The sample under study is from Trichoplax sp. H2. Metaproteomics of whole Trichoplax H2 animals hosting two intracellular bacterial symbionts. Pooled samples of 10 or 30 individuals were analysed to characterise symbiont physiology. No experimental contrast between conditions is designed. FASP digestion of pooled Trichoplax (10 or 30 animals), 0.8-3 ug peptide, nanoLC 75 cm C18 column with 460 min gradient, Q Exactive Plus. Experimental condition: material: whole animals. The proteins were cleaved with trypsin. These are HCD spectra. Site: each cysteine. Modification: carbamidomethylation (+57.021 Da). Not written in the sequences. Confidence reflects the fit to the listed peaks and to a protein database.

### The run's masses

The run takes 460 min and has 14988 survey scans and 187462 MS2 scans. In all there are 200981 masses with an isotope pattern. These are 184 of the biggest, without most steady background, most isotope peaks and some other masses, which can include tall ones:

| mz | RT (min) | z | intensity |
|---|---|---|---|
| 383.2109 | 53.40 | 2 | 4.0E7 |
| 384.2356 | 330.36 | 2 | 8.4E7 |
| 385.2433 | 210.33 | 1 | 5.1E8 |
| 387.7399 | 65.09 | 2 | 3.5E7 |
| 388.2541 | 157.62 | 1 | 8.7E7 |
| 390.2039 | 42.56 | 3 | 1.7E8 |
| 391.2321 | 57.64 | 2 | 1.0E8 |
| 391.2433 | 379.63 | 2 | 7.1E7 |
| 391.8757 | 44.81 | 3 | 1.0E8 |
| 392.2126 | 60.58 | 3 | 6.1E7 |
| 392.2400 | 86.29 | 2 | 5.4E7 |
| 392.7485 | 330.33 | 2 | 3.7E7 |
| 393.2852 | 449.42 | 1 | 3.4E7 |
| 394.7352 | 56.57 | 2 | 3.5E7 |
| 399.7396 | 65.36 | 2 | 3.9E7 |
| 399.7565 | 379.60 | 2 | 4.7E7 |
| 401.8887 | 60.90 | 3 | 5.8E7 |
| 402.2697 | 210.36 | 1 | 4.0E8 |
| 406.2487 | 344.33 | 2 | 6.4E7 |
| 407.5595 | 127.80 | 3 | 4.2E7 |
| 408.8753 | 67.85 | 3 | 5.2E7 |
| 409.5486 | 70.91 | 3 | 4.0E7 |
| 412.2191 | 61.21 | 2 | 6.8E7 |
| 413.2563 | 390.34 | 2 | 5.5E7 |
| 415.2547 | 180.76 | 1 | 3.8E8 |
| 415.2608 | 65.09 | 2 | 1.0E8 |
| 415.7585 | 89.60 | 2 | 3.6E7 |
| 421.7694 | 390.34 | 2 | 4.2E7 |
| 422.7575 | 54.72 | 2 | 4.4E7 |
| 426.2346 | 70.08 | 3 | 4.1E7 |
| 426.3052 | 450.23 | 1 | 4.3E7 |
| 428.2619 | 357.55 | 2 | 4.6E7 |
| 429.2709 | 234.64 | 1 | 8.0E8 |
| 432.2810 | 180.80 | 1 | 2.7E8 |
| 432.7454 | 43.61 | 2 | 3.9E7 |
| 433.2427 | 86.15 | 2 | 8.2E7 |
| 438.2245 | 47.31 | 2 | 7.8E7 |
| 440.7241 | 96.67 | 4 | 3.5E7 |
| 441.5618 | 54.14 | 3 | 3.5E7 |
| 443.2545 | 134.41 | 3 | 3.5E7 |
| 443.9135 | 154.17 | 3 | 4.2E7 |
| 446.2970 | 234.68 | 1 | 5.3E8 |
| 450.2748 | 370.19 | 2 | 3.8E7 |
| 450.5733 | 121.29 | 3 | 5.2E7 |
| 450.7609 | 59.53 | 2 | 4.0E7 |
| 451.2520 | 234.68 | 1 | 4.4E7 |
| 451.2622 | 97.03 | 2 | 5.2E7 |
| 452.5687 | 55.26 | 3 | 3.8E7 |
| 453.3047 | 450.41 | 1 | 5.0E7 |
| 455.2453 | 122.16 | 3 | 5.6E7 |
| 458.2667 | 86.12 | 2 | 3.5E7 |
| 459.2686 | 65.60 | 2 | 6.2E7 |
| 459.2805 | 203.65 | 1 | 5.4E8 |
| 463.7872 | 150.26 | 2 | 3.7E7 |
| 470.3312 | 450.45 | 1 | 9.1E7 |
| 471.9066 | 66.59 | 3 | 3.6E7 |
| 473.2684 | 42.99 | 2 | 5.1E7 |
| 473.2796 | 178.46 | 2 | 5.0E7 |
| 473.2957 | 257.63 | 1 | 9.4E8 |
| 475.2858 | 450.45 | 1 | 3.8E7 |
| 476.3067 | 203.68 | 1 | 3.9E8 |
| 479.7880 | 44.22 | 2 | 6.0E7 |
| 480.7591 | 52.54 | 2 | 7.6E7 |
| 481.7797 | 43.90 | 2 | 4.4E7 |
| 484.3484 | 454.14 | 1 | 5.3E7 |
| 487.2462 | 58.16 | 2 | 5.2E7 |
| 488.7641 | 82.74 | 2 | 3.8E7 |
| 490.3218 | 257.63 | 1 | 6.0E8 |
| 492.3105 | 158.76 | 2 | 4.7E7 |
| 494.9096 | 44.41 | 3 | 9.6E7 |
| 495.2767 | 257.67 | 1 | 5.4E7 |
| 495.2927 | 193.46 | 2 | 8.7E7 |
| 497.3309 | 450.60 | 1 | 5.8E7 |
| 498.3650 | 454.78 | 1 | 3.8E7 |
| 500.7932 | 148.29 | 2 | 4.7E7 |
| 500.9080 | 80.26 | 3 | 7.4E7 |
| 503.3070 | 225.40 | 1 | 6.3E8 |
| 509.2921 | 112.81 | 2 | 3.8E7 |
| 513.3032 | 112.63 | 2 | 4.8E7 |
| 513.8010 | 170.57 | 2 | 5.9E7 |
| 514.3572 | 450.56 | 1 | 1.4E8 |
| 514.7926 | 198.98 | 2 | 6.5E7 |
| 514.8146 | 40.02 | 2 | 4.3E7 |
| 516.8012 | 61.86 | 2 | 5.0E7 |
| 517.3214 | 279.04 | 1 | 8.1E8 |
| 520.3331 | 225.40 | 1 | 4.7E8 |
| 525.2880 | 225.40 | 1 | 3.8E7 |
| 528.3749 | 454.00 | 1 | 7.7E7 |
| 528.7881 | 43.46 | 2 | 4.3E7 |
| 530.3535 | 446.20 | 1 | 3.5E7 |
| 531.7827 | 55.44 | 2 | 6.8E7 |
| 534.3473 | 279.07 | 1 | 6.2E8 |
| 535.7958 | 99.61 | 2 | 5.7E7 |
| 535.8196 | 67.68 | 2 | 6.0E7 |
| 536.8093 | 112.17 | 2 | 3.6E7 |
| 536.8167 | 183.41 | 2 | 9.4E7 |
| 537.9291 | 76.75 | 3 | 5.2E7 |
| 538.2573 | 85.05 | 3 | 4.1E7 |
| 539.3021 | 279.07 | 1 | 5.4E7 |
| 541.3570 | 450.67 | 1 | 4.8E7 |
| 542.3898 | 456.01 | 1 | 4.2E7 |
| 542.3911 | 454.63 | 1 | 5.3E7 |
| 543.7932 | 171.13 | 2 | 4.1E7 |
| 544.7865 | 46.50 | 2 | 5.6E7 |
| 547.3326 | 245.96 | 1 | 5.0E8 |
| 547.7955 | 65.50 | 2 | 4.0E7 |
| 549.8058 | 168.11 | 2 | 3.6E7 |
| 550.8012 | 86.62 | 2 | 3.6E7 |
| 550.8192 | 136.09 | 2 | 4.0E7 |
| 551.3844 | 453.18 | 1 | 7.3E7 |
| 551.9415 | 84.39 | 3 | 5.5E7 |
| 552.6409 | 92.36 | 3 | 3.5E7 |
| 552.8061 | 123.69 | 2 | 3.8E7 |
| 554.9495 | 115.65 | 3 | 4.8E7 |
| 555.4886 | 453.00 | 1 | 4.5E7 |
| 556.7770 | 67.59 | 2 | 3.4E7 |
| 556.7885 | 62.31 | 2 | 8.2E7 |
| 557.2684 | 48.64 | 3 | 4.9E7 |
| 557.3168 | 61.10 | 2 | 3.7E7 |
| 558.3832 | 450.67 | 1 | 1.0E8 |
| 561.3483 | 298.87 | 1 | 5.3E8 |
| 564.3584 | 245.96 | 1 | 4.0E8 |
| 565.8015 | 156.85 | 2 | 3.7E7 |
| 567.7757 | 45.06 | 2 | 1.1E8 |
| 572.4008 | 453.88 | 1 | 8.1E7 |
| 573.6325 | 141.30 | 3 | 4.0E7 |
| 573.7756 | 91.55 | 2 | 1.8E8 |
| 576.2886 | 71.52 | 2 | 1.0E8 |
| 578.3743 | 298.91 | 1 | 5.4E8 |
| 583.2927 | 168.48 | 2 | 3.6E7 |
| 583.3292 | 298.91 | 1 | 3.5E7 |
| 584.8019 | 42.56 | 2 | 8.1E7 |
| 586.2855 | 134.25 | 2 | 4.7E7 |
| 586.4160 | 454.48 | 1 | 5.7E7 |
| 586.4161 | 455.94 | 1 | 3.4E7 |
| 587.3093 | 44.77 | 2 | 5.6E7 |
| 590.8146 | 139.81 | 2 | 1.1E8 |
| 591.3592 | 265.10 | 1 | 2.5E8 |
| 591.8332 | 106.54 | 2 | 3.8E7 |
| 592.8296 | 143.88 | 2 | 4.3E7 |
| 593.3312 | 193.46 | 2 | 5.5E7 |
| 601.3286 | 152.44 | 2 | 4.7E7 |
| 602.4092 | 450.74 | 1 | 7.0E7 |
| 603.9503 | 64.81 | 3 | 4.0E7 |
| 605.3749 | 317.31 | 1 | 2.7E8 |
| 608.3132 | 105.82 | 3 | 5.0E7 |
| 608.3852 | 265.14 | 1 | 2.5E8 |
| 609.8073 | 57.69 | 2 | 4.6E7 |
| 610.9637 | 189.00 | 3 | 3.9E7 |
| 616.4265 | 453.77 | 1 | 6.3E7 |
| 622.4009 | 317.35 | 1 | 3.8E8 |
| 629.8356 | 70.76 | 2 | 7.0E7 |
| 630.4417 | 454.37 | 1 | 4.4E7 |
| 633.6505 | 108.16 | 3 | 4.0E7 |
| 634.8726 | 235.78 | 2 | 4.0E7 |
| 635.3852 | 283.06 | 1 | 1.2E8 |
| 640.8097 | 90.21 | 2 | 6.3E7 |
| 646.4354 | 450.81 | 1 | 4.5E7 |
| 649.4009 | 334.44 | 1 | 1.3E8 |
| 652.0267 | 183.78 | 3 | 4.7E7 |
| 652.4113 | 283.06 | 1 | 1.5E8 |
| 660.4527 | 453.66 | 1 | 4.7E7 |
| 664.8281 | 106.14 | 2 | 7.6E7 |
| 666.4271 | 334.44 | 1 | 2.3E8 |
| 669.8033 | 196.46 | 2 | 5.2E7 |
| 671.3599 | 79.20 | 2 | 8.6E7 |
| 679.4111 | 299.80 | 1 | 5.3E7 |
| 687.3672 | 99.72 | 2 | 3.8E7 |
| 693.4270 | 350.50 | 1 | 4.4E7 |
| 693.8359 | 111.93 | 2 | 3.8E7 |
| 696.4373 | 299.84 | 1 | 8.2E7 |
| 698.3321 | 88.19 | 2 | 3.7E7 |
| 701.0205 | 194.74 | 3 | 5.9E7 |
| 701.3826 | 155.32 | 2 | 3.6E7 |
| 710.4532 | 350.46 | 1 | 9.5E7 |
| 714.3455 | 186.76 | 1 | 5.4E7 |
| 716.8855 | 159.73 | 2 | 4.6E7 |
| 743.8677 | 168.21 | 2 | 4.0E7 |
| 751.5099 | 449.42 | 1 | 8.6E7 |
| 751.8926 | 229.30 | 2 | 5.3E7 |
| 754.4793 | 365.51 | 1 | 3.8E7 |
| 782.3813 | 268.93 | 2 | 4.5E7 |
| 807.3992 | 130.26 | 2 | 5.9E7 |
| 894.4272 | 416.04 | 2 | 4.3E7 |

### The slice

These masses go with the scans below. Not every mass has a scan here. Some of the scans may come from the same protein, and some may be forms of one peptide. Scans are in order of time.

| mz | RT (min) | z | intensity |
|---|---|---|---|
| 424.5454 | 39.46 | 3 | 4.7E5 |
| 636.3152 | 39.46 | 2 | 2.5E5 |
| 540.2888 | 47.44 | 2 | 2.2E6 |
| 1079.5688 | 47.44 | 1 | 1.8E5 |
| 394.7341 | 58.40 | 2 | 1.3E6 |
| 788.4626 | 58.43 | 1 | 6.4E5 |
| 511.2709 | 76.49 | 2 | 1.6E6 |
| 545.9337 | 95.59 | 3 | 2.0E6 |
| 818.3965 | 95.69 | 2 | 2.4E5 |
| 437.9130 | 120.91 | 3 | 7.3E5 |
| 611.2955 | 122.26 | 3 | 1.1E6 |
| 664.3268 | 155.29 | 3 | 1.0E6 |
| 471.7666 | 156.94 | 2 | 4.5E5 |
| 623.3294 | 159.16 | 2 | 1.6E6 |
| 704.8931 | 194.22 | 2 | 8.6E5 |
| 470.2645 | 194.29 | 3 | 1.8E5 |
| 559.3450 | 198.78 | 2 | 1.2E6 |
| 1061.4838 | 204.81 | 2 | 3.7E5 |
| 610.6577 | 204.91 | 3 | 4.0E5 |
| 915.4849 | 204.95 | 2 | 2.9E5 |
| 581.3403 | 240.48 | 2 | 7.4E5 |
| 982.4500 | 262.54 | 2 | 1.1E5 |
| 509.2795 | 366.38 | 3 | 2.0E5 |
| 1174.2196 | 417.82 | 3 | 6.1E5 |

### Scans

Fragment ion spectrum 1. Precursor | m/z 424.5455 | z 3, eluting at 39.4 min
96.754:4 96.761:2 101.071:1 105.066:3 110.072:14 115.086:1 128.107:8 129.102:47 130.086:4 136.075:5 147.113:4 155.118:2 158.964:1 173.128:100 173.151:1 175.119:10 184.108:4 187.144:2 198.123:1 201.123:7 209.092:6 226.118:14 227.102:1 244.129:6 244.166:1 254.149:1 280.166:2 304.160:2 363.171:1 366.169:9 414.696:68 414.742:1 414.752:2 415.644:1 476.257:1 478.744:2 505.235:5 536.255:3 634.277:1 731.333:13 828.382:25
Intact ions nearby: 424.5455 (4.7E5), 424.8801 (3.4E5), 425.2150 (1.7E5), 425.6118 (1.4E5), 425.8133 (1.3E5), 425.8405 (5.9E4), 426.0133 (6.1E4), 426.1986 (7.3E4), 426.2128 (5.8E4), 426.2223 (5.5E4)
Fragment matches: 175.119 -> y(1); 304.160 -> y(2); 505.235 -> y(4); 634.277 -> y(5); 731.333 -> y(6); 366.169 -> y(6)^2; 828.382 -> y(7); 414.696 -> y(7)^2; 478.744 -> y(8)^2; 536.255 -> y(9)^2; 201.123 -> b(2); 173.128 -> a(2); 209.092 -> int(PE-18); 227.102 -> int(PE); 244.129 -> int(DK)
Proposed peptide: SIDKPPENSER
ID confidence: 99%
Protein: FERM domain-containing protein (TRIADDRAFT_19795, B3RHY4, Trichoplax adhaerens)

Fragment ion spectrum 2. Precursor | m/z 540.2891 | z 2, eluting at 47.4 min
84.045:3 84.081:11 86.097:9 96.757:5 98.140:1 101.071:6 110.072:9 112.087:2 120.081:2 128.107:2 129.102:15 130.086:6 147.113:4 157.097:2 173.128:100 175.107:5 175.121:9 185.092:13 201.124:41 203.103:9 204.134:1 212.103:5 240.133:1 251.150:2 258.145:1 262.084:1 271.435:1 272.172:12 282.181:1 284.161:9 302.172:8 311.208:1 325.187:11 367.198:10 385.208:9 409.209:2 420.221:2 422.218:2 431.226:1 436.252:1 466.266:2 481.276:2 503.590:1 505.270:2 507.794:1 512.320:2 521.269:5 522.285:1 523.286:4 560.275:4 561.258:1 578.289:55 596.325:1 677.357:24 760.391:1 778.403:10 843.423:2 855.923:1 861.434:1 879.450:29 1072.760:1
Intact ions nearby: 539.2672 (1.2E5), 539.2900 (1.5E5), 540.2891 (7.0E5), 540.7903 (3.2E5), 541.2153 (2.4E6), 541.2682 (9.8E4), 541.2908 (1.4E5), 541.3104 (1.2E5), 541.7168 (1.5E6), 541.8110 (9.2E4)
Fragment matches: 175.121 -> y(1); 420.221 -> y(4); 521.269 -> y(5); 578.289 -> y(6); 677.357 -> y(7); 778.403 -> y(8); 879.450 -> y(9); 201.124 -> b(2); 302.172 -> b(3); 560.275 -> y(6)-18; 561.258 -> y(6)-17; 760.391 -> y(8)-18; 431.226 -> y(9)-18^2; 284.161 -> b(3)-18; 385.208 -> b(4)-18; 173.128 -> a(2); 129.102 -> int(VG-28); 157.097 -> int(VG); 175.107 -> int(TT-28); 185.092 -> int(TT-18); 203.103 -> int(TT); 240.133 -> int(TVG-18); 258.145 -> int(TVG); 112.087 -> R-17 immonium
Proposed peptide: TVTTVGTSSAR
ID confidence: 99%
Protein: FERM domain-containing protein (TRIADDRAFT_19795, B3RHY4, Trichoplax adhaerens)

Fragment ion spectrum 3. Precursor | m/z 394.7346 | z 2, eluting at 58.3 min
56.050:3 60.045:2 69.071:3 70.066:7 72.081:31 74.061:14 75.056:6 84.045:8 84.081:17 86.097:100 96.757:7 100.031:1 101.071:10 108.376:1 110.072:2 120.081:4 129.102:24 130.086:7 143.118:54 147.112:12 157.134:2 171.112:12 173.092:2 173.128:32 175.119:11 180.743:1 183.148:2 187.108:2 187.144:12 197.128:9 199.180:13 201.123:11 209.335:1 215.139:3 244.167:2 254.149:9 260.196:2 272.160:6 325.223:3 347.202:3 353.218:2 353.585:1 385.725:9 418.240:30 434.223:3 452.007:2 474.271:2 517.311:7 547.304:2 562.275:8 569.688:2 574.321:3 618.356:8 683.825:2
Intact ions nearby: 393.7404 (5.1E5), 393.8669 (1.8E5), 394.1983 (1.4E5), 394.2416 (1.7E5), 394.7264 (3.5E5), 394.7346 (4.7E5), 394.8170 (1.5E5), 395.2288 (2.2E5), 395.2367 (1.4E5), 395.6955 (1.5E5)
Fragment matches: 175.119 -> y(1); 347.202 -> y(3); 418.240 -> y(4); 517.311 -> y(5); 618.356 -> y(6); 171.112 -> b(2); 272.160 -> b(3); 254.149 -> b(3)-18; 353.218 -> b(4)-18; 143.118 -> a(2); 244.167 -> a(3); 385.725 -> parent-18^2; 173.092 -> int(AT); 173.128 -> int(TV-28); 187.144 -> int(IT-28); 197.128 -> int(IT-18); 201.123 -> int(TV); 215.139 -> int(IT); 72.081 -> V immonium; 74.061 -> T immonium; 86.097 -> L/I immonium
Proposed peptide: GITVATAR
ID confidence: 98%
Protein: FERM domain-containing protein (TRIADDRAFT_19795, B3RHY4, Trichoplax adhaerens)

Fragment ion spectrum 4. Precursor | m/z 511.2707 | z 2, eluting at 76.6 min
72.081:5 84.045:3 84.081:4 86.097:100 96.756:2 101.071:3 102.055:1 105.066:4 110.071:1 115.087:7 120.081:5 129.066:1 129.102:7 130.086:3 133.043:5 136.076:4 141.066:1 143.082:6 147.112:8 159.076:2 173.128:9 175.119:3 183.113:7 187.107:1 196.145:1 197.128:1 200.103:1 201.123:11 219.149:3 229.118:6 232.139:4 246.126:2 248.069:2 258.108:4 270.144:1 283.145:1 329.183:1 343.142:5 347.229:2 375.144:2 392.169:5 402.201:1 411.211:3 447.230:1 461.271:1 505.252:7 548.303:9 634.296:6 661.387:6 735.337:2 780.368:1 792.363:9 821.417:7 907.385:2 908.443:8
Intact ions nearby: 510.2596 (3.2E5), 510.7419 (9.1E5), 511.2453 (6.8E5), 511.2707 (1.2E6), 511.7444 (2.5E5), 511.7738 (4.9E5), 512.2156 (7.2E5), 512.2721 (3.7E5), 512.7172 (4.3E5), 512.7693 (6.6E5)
Fragment matches: 147.112 -> y(1); 347.229 -> y(3); 461.271 -> y(4); 548.303 -> y(5); 661.387 -> y(6); 821.417 -> y(7); 411.211 -> y(7)^2; 908.443 -> y(8); 201.123 -> b(2); 129.102 -> y(1)-18; 130.086 -> y(1)-17; 183.113 -> b(2)-18; 343.142 -> b(3)-18; 173.128 -> a(2); 248.069 -> int(SC); 402.201 -> int(LSNS); 84.081 -> K-17 immonium; 86.097 -> L/I immonium; 133.043 -> C(cam) immonium
Proposed peptide: ISCLSNSIK
ID confidence: 99%
Protein: FERM domain-containing protein (TRIADDRAFT_19795, B3RHY4, Trichoplax adhaerens)
Probable second peptide in the scan: LDGTELCGR (2+, m/z 510.74): 175.119 -> y(1); 229.118 -> b(2); 232.139 -> y(2); 392.169 -> y(3); 505.252 -> y(4); 634.296 -> y(5); 792.363 -> y(7)

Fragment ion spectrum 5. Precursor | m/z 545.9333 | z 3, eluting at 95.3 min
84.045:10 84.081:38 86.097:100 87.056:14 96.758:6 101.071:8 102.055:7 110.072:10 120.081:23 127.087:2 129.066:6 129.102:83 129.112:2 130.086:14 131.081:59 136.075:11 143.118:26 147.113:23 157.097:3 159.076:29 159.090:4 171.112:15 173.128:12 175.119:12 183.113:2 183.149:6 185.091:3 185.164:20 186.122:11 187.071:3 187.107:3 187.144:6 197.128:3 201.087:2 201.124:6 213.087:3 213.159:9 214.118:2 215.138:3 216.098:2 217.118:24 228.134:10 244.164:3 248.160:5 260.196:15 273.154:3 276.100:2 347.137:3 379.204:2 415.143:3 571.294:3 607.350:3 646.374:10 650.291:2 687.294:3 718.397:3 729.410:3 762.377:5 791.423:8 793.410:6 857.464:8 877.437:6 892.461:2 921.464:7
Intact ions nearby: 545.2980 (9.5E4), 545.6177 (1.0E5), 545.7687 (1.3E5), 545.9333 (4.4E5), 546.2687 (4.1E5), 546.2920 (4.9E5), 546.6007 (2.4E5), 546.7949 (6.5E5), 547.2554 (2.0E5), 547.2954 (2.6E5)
Fragment matches: 147.113 -> y(1); 260.196 -> y(2); 607.350 -> y(5); 791.423 -> y(7); 159.076 -> b(2); 129.102 -> y(1)-18; 130.086 -> y(1)-17; 131.081 -> a(2); 216.098 -> int(ASG); 273.154 -> int(SGK); 415.143 -> int(PDSD); 84.045 -> E-18 immonium; 84.081 -> K-17 immonium; 86.097 -> L/I immonium; 102.055 -> E immonium; 120.081 -> F immonium
Proposed peptide: SASGKPDSDPSFAELK
ID confidence: 90%
Protein: FERM domain-containing protein (TRIADDRAFT_19795, B3RHY4, Trichoplax adhaerens)

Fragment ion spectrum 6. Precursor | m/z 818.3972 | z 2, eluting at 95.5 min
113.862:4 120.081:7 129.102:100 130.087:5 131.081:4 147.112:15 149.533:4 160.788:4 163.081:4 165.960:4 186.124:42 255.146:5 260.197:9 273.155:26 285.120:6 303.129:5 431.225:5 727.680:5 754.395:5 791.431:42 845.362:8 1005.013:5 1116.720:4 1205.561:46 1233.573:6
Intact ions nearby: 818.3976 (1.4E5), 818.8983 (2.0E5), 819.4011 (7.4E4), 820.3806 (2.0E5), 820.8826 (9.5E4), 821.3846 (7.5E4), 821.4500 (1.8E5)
The same neutral mass as scan 5, in a different charge state and at about the same time. Recurring here: that scan's y(1), y(2) and y(7).
Fragment matches: 147.112 -> y(1); 260.197 -> y(2); 791.431 -> y(7); 1205.561 -> y(11); 303.129 -> b(4); 431.225 -> b(5); 845.362 -> b(9); 129.102 -> y(1)-18; 130.087 -> y(1)-17; 285.120 -> b(4)-18; 131.081 -> a(2); 186.124 -> int(GK); 255.146 -> int(SGK-18); 273.155 -> int(SGK); 120.081 -> F immonium
Proposed peptide: SASGKPDSDPSFAELK
ID confidence: 90%
Protein: FERM domain-containing protein (TRIADDRAFT_19795, B3RHY4, Trichoplax adhaerens)

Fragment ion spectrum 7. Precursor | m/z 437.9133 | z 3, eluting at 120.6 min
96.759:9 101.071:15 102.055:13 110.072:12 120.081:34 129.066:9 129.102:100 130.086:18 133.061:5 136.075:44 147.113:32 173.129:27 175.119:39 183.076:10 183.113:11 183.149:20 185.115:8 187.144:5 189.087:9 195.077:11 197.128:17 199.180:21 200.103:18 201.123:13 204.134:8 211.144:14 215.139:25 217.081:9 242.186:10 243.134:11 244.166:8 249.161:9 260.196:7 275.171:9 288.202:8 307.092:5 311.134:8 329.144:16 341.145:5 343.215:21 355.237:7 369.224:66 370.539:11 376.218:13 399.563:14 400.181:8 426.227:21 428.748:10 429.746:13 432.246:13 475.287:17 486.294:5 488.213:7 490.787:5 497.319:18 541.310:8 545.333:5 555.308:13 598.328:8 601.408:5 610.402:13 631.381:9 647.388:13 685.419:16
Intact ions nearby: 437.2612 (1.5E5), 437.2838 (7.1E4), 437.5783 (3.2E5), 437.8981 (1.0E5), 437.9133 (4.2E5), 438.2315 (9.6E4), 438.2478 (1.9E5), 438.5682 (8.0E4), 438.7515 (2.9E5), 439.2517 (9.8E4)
Fragment matches: 147.113 -> y(1); 204.134 -> y(2); 275.171 -> y(3); 376.218 -> y(4); 475.287 -> y(5); 685.419 -> y(7); 343.215 -> y(7)^2; 200.103 -> b(2); 329.144 -> b(3); 400.181 -> b(4); 129.102 -> y(1)-18; 130.086 -> y(1)-17; 183.076 -> b(2)-17; 311.134 -> b(3)-18; 101.071 -> Q immonium; 102.055 -> E immonium
Proposed peptide: AQEAQVPIVTAGK
ID confidence: 99%
Protein: FERM domain-containing protein (TRIADDRAFT_19795, B3RHY4, Trichoplax adhaerens)

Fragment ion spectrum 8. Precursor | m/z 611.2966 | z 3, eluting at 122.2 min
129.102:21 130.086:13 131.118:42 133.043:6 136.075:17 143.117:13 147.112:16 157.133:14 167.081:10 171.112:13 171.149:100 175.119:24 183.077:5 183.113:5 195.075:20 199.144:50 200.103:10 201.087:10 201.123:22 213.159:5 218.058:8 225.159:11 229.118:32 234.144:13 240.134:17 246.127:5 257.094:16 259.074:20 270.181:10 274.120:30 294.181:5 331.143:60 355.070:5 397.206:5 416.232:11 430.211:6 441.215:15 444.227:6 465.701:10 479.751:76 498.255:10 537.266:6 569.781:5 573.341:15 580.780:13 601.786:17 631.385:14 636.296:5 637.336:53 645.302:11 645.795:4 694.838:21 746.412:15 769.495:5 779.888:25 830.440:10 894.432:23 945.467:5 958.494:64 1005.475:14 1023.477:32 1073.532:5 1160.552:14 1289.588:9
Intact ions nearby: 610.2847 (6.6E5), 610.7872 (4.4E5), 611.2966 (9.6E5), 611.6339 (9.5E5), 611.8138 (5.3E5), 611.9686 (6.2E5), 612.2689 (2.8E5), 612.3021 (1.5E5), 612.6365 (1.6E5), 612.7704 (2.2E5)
Fragment matches: 175.119 -> y(1); 631.385 -> y(5); 746.412 -> y(6); 958.494 -> y(8); 479.751 -> y(8)^2; 537.266 -> y(9)^2; 1160.552 -> y(10); 580.780 -> y(10)^2; 1289.588 -> y(11); 645.302 -> y(11)^2; 694.838 -> y(12)^2; 779.888 -> y(14)^2; 274.120 -> b(2); 331.143 -> b(3); 444.227 -> b(4); 636.296 -> y(11)-18^2; 246.127 -> a(2); 416.232 -> a(4); 270.181 -> int(GLV); 430.211 -> int(CGLV); 133.043 -> C(cam) immonium
Proposed peptide: LCGLVESDPDDQSLKR
ID confidence: 90%
Protein: FERM domain-containing protein (TRIADDRAFT_19795, B3RHY4, Trichoplax adhaerens)

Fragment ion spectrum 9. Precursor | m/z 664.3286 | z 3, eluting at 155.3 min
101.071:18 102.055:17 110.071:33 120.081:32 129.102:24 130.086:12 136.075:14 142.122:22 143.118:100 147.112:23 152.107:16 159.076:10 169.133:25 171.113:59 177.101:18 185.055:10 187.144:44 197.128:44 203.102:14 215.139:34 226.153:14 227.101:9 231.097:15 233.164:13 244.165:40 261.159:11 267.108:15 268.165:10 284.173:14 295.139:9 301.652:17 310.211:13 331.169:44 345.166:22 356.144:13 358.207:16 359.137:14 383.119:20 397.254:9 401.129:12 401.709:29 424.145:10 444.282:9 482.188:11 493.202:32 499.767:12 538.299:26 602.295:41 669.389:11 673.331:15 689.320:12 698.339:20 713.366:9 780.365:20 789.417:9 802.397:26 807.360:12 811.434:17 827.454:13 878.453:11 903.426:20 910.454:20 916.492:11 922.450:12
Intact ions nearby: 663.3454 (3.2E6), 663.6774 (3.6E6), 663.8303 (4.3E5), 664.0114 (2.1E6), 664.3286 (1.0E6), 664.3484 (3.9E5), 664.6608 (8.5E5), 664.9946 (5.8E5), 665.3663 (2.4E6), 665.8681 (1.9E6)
Fragment matches: 147.112 -> y(1); 284.173 -> y(2); 397.254 -> y(3); 698.339 -> y(6); 811.434 -> y(7); 215.139 -> b(2); 129.102 -> y(1)-18; 130.086 -> y(1)-17; 922.450 -> y(8)-17; 197.128 -> b(2)-18; 268.165 -> b(3)-18; 187.144 -> a(2); 101.071 -> Q immonium; 102.055 -> E immonium; 110.071 -> H immonium; 120.081 -> F immonium
Proposed peptide: LTASSSFTQEQLADDIHK
ID confidence: 90%
Protein: FERM domain-containing protein (TRIADDRAFT_19795, B3RHY4, Trichoplax adhaerens)

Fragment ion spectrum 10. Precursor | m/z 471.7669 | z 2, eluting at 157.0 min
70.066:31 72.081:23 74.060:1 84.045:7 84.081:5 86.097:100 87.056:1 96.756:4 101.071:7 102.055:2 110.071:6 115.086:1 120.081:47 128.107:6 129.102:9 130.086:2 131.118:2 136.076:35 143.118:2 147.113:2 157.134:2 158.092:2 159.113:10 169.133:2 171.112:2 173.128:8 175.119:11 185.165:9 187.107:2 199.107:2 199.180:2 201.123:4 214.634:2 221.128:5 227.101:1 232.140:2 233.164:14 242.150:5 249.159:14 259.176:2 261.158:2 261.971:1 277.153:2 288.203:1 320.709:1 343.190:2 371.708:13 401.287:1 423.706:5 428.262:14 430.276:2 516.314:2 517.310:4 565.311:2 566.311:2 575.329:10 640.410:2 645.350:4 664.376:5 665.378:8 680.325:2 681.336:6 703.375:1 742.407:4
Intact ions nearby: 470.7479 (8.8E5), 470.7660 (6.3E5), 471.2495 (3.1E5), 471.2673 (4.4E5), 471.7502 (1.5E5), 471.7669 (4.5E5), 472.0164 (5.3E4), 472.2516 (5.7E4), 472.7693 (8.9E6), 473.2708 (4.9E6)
Fragment matches: 175.119 -> y(1); 288.203 -> y(2); 401.287 -> y(3); 516.314 -> y(4); 645.350 -> y(5); 742.407 -> y(6); 371.708 -> y(6)^2; 201.123 -> b(2); 158.092 -> y(1)-17; 173.128 -> a(2); 171.112 -> int(TP-28); 199.107 -> int(TP); 227.101 -> int(PE); 70.066 -> P immonium; 72.081 -> V immonium; 74.060 -> T immonium; 84.045 -> E-18 immonium; 86.097 -> L/I immonium; 102.055 -> E immonium
Proposed peptide: VTPEDLIR
ID confidence: 99%
Protein: FERM domain-containing protein (TRIADDRAFT_19795, B3RHY4, Trichoplax adhaerens)

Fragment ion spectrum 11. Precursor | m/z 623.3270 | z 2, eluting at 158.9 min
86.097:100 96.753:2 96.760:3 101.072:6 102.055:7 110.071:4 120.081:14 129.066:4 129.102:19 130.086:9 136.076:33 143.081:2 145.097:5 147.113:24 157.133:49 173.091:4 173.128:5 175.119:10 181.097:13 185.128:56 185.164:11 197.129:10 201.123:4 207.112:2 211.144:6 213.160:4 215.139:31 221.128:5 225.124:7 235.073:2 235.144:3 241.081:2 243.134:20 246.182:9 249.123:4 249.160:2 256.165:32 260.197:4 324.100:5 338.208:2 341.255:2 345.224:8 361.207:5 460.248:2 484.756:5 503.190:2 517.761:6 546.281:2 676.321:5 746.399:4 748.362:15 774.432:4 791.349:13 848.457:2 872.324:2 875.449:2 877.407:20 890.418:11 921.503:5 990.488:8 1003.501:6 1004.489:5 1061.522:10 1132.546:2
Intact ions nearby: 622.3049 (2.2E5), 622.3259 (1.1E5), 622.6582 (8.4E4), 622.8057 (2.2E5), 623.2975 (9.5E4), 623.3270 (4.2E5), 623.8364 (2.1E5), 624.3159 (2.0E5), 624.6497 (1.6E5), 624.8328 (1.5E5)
Fragment matches: 147.113 -> y(1); 246.182 -> y(2); 361.207 -> y(3); 748.362 -> y(6); 877.407 -> y(7); 990.488 -> y(8); 1061.522 -> y(9); 185.128 -> b(2); 256.165 -> b(3); 129.102 -> y(1)-18; 130.086 -> y(1)-17; 157.133 -> a(2); 143.081 -> int(AA); 215.139 -> int(LE-28); 225.124 -> int(LE-18); 243.134 -> int(LE); 503.190 -> int(CNLD); 86.097 -> L/I immonium; 102.055 -> E immonium
Proposed peptide: LAALECNLDVK
ID confidence: 99%
Protein: FERM domain-containing protein (TRIADDRAFT_19795, B3RHY4, Trichoplax adhaerens)

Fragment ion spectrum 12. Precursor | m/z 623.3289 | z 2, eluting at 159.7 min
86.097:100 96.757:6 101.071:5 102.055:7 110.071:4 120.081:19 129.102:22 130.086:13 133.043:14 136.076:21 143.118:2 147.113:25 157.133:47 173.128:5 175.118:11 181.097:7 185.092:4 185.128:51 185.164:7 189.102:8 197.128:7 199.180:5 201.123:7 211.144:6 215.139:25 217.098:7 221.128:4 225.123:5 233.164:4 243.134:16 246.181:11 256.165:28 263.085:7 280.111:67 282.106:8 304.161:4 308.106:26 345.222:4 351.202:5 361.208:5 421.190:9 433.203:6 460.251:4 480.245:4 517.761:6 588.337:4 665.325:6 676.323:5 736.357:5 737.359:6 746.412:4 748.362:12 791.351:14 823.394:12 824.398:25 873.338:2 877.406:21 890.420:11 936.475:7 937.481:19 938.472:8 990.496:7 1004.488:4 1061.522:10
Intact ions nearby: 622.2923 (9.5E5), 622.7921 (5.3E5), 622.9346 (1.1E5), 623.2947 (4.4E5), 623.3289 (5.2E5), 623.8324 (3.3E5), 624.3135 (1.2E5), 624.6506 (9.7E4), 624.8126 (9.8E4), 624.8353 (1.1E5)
The same precursor as scan 11. The peaks in common include scan 11's b(3), y(1), y(2), y(3), y(6), y(7), y(8) and y(9).
Fragment matches: 147.113 -> y(1); 246.181 -> y(2); 361.208 -> y(3); 588.337 -> y(5); 748.362 -> y(6); 877.406 -> y(7); 990.496 -> y(8); 1061.522 -> y(9); 185.128 -> b(2); 256.165 -> b(3); 129.102 -> y(1)-18; 130.086 -> y(1)-17; 157.133 -> a(2); 86.097 -> L/I immonium; 102.055 -> E immonium; 133.043 -> C(cam) immonium
Proposed peptide: LAALECNLDVK
ID confidence: 99%
Protein: FERM domain-containing protein (TRIADDRAFT_19795, B3RHY4, Trichoplax adhaerens)
Probable second peptide in the scan: CFLSAANEGFK (2+, m/z 622.29): 308.106 -> b(2); 351.202 -> y(3); 421.190 -> b(3); 480.245 -> y(4); 665.325 -> y(6); 736.357 -> y(7); 823.394 -> y(8); 936.475 -> y(9)

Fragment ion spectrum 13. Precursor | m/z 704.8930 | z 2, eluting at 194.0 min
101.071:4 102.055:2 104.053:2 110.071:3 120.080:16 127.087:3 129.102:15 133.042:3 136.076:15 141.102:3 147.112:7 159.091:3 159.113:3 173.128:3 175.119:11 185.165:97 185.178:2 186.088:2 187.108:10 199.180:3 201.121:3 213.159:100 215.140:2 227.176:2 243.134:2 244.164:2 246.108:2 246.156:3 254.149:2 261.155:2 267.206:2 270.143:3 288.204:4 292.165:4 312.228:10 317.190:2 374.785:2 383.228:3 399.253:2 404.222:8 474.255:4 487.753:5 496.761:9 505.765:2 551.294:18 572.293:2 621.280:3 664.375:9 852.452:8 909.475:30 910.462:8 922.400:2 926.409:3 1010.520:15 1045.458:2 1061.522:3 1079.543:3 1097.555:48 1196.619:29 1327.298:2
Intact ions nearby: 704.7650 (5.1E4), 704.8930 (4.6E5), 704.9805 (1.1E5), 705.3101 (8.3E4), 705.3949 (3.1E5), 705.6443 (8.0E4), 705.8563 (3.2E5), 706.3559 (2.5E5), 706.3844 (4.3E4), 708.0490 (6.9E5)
Fragment matches: 175.119 -> y(1); 246.156 -> y(2); 317.190 -> y(3); 404.222 -> y(4); 551.294 -> y(5); 664.375 -> y(6); 852.452 -> y(8); 909.475 -> y(9); 1010.520 -> y(10); 505.765 -> y(10)^2; 1097.555 -> y(11); 1196.619 -> y(12); 213.159 -> b(2); 312.228 -> b(3); 399.253 -> b(4); 496.761 -> y(10)-18^2; 1079.543 -> y(11)-18; 185.165 -> a(2); 159.113 -> int(VS-28); 187.108 -> int(VS); 215.140 -> int(TL); 246.108 -> int(STG); 120.080 -> F immonium
Proposed peptide: VIVSTGSTLFSAAR
ID confidence: 99%
Protein: FERM domain-containing protein (TRIADDRAFT_19795, B3RHY4, Trichoplax adhaerens)

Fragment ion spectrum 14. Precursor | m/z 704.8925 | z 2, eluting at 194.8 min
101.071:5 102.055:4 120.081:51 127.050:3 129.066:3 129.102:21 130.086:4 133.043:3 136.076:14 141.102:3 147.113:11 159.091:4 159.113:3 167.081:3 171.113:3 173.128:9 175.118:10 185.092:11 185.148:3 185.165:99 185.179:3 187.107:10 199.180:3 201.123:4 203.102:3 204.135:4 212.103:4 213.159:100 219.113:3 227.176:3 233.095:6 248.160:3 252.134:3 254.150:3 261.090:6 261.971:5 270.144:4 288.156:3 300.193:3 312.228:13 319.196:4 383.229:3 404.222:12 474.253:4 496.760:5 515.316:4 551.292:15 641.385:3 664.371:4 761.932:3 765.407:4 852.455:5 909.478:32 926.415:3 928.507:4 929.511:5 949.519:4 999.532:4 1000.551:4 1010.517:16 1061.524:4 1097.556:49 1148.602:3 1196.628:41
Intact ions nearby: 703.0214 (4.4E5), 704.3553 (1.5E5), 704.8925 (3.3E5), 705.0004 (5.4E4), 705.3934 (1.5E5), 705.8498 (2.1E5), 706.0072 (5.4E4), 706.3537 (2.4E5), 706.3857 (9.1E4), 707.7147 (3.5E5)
Same precursor as scan 13. Shared peaks include that scan's y(4), y(5), y(6), y(8), y(9), y(10), y(11) and y(12).
Fragment matches: 175.118 -> y(1); 404.222 -> y(4); 551.292 -> y(5); 664.371 -> y(6); 852.455 -> y(8); 909.478 -> y(9); 1010.517 -> y(10); 1097.556 -> y(11); 1196.628 -> y(12); 213.159 -> b(2); 312.228 -> b(3); 496.760 -> y(10)-18^2; 185.165 -> a(2); 159.113 -> int(VS-28); 187.107 -> int(VS); 270.144 -> int(VST-18); 288.156 -> int(VST); 300.193 -> int(IVS); 120.081 -> F immonium
Proposed peptide: VIVSTGSTLFSAAR
ID confidence: 99%
Protein: FERM domain-containing protein (TRIADDRAFT_19795, B3RHY4, Trichoplax adhaerens)

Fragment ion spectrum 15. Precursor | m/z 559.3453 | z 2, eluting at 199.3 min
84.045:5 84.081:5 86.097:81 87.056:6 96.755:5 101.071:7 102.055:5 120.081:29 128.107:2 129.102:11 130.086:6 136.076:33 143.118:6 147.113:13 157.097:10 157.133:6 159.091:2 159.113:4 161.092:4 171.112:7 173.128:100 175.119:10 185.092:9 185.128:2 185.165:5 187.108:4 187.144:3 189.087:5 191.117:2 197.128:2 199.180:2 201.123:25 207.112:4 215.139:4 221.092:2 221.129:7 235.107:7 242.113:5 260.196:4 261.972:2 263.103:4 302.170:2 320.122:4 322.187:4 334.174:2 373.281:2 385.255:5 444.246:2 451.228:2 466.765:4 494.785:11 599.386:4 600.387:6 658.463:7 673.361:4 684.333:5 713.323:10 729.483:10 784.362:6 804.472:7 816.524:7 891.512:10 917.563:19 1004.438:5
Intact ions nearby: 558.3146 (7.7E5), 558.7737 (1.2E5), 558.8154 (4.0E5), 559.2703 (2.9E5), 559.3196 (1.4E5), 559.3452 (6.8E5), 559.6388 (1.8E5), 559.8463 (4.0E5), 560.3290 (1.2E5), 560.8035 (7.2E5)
Fragment matches: 147.113 -> y(1); 260.196 -> y(2); 373.281 -> y(3); 729.483 -> y(7); 816.524 -> y(8); 917.563 -> y(9); 201.123 -> b(2); 302.170 -> b(3); 129.102 -> y(1)-18; 130.086 -> y(1)-17; 173.128 -> a(2); 157.133 -> int(AL-28); 161.092 -> int(TS-28); 185.128 -> int(AL); 187.144 -> int(IT-28); 189.087 -> int(TS); 197.128 -> int(IT-18); 215.139 -> int(IT); 84.081 -> K-17 immonium; 86.097 -> L/I immonium
Proposed peptide: SITSATALLIK
ID confidence: 99%
Protein: FERM domain-containing protein (TRIADDRAFT_19795, B3RHY4, Trichoplax adhaerens)
Probable second peptide in the scan: IGYAFDEFR (2+, m/z 559.27): 171.112 -> b(2); 175.119 -> y(1); 322.187 -> y(2); 334.174 -> b(3); 451.228 -> y(3); 713.323 -> y(5); 784.362 -> y(6)

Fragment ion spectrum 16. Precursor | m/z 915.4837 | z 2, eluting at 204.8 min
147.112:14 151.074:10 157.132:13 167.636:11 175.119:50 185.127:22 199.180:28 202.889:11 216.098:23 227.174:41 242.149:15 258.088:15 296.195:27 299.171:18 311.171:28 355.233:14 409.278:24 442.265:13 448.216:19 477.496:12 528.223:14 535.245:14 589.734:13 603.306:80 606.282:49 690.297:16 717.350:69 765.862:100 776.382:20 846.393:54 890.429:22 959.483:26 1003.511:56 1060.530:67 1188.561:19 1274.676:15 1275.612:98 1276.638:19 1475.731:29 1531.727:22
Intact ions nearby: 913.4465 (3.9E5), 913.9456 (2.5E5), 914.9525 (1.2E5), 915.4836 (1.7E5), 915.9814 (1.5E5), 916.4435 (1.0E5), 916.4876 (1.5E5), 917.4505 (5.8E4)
Fragment matches: 175.119 -> y(1); 603.306 -> y(5); 717.350 -> y(6); 846.393 -> y(7); 959.483 -> y(8); 1060.530 -> y(9); 1275.612 -> y(11); 1475.731 -> y(13); 227.174 -> b(2); 355.233 -> b(3); 442.265 -> b(4); 199.180 -> a(2); 216.098 -> int(QS); 242.149 -> int(LQ)
Proposed peptide: LLQSLSQTLENPTTER
ID confidence: 99%
Protein: FERM domain-containing protein (TRIADDRAFT_19795, B3RHY4, Trichoplax adhaerens)

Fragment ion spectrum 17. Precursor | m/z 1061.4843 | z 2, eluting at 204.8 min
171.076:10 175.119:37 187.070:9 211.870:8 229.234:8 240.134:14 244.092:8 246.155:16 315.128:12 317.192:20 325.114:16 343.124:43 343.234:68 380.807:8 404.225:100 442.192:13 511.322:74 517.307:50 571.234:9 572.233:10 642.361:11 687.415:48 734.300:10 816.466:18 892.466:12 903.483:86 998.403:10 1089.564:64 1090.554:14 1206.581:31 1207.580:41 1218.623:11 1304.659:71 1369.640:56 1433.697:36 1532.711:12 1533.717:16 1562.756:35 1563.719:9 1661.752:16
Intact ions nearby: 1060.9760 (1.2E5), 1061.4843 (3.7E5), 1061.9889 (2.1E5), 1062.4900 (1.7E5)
Fragment matches: 175.119 -> y(1); 246.155 -> y(2); 317.192 -> y(3); 404.225 -> y(4); 517.307 -> y(5); 687.415 -> y(7); 816.466 -> y(8); 903.483 -> y(9); 1089.564 -> y(10); 1304.659 -> y(12); 1433.697 -> y(13); 1562.756 -> y(14); 244.092 -> b(3); 187.070 -> int(GE)
Proposed peptide: GGESTQEESQWSEGLISAAR
ID confidence: 99%
Protein: FERM domain-containing protein (TRIADDRAFT_19795, B3RHY4, Trichoplax adhaerens)

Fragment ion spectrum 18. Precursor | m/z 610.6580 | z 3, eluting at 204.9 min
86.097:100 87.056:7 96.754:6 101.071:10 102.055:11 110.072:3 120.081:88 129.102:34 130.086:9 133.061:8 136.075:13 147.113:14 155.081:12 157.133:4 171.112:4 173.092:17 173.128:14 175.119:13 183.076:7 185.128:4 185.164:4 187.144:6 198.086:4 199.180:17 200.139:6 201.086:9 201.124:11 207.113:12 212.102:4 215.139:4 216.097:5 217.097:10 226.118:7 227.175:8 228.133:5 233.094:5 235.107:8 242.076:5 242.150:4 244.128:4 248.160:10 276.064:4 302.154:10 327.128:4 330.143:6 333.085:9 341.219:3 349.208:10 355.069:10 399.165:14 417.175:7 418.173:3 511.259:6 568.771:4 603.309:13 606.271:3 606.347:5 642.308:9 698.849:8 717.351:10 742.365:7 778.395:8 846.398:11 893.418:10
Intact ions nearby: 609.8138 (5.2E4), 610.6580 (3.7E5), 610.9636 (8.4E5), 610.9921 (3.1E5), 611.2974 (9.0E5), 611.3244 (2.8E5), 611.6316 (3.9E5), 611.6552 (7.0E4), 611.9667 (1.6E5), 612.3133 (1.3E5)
Same neutral mass as scan 16, in a different charge state and at about the same time. The peaks in common include that scan's b(2), y(1), y(5), y(6) and y(7).
Fragment matches: 175.119 -> y(1); 603.309 -> y(5); 302.154 -> y(5)^2; 717.351 -> y(6); 846.398 -> y(7); 227.175 -> b(2); 199.180 -> a(2); 86.097 -> L/I immonium; 87.056 -> N immonium; 101.071 -> Q immonium; 102.055 -> E immonium
Proposed peptide: LLQSLSQTLENPTTER
ID confidence: 90%
Protein: FERM domain-containing protein (TRIADDRAFT_19795, B3RHY4, Trichoplax adhaerens)
Probable second peptide in the scan: EAFSLFDKDGDGSITTK (3+, m/z 610.96): 147.113 -> y(1); 201.086 -> b(2); 248.160 -> y(2); 349.208 -> y(3); 606.347 -> y(6); 778.395 -> y(8); 893.418 -> y(9)

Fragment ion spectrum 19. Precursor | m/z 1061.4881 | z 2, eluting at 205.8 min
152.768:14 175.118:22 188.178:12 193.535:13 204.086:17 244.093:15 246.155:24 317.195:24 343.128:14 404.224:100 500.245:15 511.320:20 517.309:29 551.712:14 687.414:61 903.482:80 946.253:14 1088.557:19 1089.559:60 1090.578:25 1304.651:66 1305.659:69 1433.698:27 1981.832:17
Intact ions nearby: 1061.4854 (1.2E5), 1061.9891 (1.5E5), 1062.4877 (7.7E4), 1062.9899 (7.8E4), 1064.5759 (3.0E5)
Same precursor as scan 17. Recurring here: scan 17's y(3), y(4), y(5), y(7), y(9), y(10), y(12) and y(13).
Fragment matches: 175.118 -> y(1); 246.155 -> y(2); 317.195 -> y(3); 404.224 -> y(4); 517.309 -> y(5); 687.414 -> y(7); 903.482 -> y(9); 1089.559 -> y(10); 1304.651 -> y(12); 1433.698 -> y(13); 244.093 -> b(3); 1305.659 -> y(12)+i
Proposed peptide: GGESTQEESQWSEGLISAAR
ID confidence: 99%
Protein: FERM domain-containing protein (TRIADDRAFT_19795, B3RHY4, Trichoplax adhaerens)

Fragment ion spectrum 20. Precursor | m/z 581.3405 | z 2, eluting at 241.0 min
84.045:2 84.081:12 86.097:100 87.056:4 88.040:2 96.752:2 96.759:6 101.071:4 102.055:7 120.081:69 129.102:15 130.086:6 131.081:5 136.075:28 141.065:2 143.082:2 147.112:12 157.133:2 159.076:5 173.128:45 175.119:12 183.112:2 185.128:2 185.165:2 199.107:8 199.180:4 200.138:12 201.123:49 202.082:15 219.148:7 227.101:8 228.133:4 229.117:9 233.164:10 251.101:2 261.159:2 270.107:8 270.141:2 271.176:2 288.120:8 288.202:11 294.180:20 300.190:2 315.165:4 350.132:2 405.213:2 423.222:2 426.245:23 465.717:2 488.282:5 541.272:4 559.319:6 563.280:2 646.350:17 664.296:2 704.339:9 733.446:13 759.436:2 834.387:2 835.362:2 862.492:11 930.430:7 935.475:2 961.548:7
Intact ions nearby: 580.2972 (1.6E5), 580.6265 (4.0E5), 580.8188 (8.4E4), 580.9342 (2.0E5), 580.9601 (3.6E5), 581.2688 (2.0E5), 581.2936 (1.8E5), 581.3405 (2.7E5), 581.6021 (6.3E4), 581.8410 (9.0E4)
Fragment matches: 147.112 -> y(1); 733.446 -> y(7); 862.492 -> y(8); 961.548 -> y(9); 201.123 -> b(2); 300.190 -> b(3); 129.102 -> y(1)-18; 130.086 -> y(1)-17; 183.112 -> b(2)-18; 173.128 -> a(2); 84.045 -> E-18 immonium; 84.081 -> K-17 immonium; 86.097 -> L/I immonium; 102.055 -> E immonium
Proposed peptide: SLVESVSSLIK
ID confidence: 90%
Protein: FERM domain-containing protein (TRIADDRAFT_19795, B3RHY4, Trichoplax adhaerens)
Probable second peptide in the scan: SNIADYFPEYDGPPR (3+, m/z 580.93): 175.119 -> y(1); 202.082 -> b(2); 315.165 -> b(3); 426.245 -> y(4); 541.272 -> y(5); 664.296 -> b(6); 704.339 -> y(6); 930.430 -> y(8)

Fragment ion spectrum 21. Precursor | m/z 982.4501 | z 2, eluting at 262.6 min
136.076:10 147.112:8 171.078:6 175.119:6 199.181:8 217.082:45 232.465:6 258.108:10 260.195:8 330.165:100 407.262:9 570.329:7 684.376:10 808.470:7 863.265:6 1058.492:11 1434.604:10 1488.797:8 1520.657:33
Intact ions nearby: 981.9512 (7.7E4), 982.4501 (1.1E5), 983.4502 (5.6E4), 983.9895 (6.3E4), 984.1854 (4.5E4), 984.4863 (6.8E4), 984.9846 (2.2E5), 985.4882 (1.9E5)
Fragment matches: 147.112 -> y(1); 260.195 -> y(2); 407.262 -> y(3); 570.329 -> y(4); 684.376 -> y(5); 1058.492 -> y(8); 1520.657 -> y(12); 217.082 -> b(2); 330.165 -> b(3); 136.076 -> Y immonium
Proposed peptide: TDLISSCQDCVNYFLK isolated at M+1
ID confidence: 99%
Protein: FERM domain-containing protein (TRIADDRAFT_19795, B3RHY4, Trichoplax adhaerens)

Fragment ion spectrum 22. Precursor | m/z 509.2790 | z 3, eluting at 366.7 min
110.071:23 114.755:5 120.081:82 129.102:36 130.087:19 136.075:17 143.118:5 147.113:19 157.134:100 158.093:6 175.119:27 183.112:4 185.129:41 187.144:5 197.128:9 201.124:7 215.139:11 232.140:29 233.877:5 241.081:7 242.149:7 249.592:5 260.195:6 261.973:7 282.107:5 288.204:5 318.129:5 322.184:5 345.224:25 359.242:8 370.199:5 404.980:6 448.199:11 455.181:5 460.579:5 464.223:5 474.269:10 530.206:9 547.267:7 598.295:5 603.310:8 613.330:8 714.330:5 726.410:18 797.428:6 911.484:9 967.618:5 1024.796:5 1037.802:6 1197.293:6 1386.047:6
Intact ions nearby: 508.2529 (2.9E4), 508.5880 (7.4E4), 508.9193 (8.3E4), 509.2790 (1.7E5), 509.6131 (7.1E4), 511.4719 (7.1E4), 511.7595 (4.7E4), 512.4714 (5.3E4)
Fragment matches: 147.113 -> y(1); 260.195 -> y(2); 613.330 -> y(5); 726.410 -> y(6); 911.484 -> y(8); 185.129 -> b(2); 129.102 -> y(1)-18; 130.087 -> y(1)-17; 157.134 -> a(2); 318.129 -> int(EST); 110.071 -> H immonium
Proposed peptide: ALESTINAISHELK
ID confidence: 90%
Protein: FERM domain-containing protein (TRIADDRAFT_19795, B3RHY4, Trichoplax adhaerens)

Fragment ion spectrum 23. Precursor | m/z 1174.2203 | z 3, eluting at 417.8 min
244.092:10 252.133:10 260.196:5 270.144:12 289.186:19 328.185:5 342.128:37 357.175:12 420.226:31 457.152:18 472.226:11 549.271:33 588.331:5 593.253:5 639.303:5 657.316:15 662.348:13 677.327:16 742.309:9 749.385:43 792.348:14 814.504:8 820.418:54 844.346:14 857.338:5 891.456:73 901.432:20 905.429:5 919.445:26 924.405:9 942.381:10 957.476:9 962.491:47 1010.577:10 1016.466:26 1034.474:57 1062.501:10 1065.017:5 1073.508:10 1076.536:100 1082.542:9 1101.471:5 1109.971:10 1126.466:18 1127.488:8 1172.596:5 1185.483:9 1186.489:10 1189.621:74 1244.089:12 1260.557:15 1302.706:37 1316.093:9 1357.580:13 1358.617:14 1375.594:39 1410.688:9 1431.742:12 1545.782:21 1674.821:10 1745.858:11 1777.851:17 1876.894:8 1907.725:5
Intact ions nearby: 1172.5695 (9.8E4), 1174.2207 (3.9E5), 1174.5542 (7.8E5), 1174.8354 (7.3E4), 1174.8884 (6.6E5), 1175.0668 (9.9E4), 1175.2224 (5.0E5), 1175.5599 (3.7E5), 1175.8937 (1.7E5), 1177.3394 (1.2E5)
Fragment matches: 289.186 -> y(3); 420.226 -> y(4); 549.271 -> y(5); 662.348 -> y(6); 749.385 -> y(7); 820.418 -> y(8); 891.456 -> y(9); 962.491 -> y(10); 1076.536 -> y(11); 1189.621 -> y(12); 1302.706 -> y(13); 1431.742 -> y(14); 1545.782 -> y(15); 1674.821 -> y(16); 1745.858 -> y(17); 1876.894 -> y(18); 1073.508 -> y(21)^2; 1244.089 -> y(24)^2; 657.316 -> b(6); 919.445 -> b(8); 1034.474 -> b(9); 1260.557 -> b(11); 1375.594 -> b(12); 1109.971 -> b(20)^2; 1172.596 -> y(12)-17; 1065.017 -> y(21)-17^2; 639.303 -> b(6)-18; 901.432 -> b(8)-18; 1016.466 -> b(9)-18; 1357.580 -> b(12)-18; 1101.471 -> b(20)-17^2; 244.092 -> int(EN); 252.133 -> int(PAT-18); 270.144 -> int(PAT); 342.128 -> int(DPE); 357.175 -> int(NEL); 457.152 -> int(DPED)
Proposed peptide: ELKGNDYVDPEDPATMAENELLNAAASIEMAAK
ID confidence: 99%
Protein: FERM domain-containing protein (TRIADDRAFT_19795, B3RHY4, Trichoplax adhaerens)

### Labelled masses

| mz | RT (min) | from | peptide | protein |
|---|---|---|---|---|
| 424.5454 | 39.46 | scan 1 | SIDKPPENSER | FERM domain-containing protein (B3RHY4) |
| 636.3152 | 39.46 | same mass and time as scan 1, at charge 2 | SIDKPPENSER | FERM domain-containing protein (B3RHY4) |
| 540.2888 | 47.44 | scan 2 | TVTTVGTSSAR | FERM domain-containing protein (B3RHY4) |
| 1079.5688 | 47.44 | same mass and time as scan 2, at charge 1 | TVTTVGTSSAR | FERM domain-containing protein (B3RHY4) |
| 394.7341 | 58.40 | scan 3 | GITVATAR | FERM domain-containing protein (B3RHY4) |
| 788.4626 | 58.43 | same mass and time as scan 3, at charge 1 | GITVATAR | FERM domain-containing protein (B3RHY4) |
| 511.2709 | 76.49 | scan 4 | ISCLSNSIK | FERM domain-containing protein (B3RHY4) |
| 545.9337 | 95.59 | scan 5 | SASGKPDSDPSFAELK | FERM domain-containing protein (B3RHY4) |
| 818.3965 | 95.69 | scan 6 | SASGKPDSDPSFAELK | FERM domain-containing protein (B3RHY4) |
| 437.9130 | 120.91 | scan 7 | AQEAQVPIVTAGK | FERM domain-containing protein (B3RHY4) |
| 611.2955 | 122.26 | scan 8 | LCGLVESDPDDQSLKR | FERM domain-containing protein (B3RHY4) |
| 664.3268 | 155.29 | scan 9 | LTASSSFTQEQLADDIHK | FERM domain-containing protein (B3RHY4) |
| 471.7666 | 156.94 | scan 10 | VTPEDLIR | FERM domain-containing protein (B3RHY4) |
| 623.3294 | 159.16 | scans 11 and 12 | LAALECNLDVK | FERM domain-containing protein (B3RHY4) |
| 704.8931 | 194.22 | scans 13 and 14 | VIVSTGSTLFSAAR | FERM domain-containing protein (B3RHY4) |
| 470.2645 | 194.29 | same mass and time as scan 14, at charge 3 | VIVSTGSTLFSAAR | FERM domain-containing protein (B3RHY4) |
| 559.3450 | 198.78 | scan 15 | SITSATALLIK | FERM domain-containing protein (B3RHY4) |
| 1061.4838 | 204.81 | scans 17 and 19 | GGESTQEESQWSEGLISAAR | FERM domain-containing protein (B3RHY4) |
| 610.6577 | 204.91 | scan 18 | LLQSLSQTLENPTTER | FERM domain-containing protein (B3RHY4) |
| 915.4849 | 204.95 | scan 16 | LLQSLSQTLENPTTER | FERM domain-containing protein (B3RHY4) |
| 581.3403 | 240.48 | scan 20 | SLVESVSSLIK | FERM domain-containing protein (B3RHY4) |
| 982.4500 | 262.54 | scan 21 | TDLISSCQDCVNYFLK isolated at M+1 | FERM domain-containing protein (B3RHY4) |
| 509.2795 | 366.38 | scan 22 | ALESTINAISHELK | FERM domain-containing protein (B3RHY4) |
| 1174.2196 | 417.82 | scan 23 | ELKGNDYVDPEDPATMAENELLNAAASIEMAAK | FERM domain-containing protein (B3RHY4) |

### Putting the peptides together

- Scans 1, 2, 3, 4, 5, 6, 7, 8, 9, 10, 11, 12, 13, 14, 15, 16, 17, 18, 19, 20, 21, 22 and 23: 18 peptides of FERM domain-containing protein (TRIADDRAFT_19795, B3RHY4, Trichoplax adhaerens). These scans cover residues 1574-1600, 1825-1840, 1926-1943, 1948-1956, 1993-2008, 2013-2034, 2038-2062, 2064-2071, 2075-2082, 2115-2157, 2181-2213, 2243-2253 and 2273-2292 of its 2468 residues.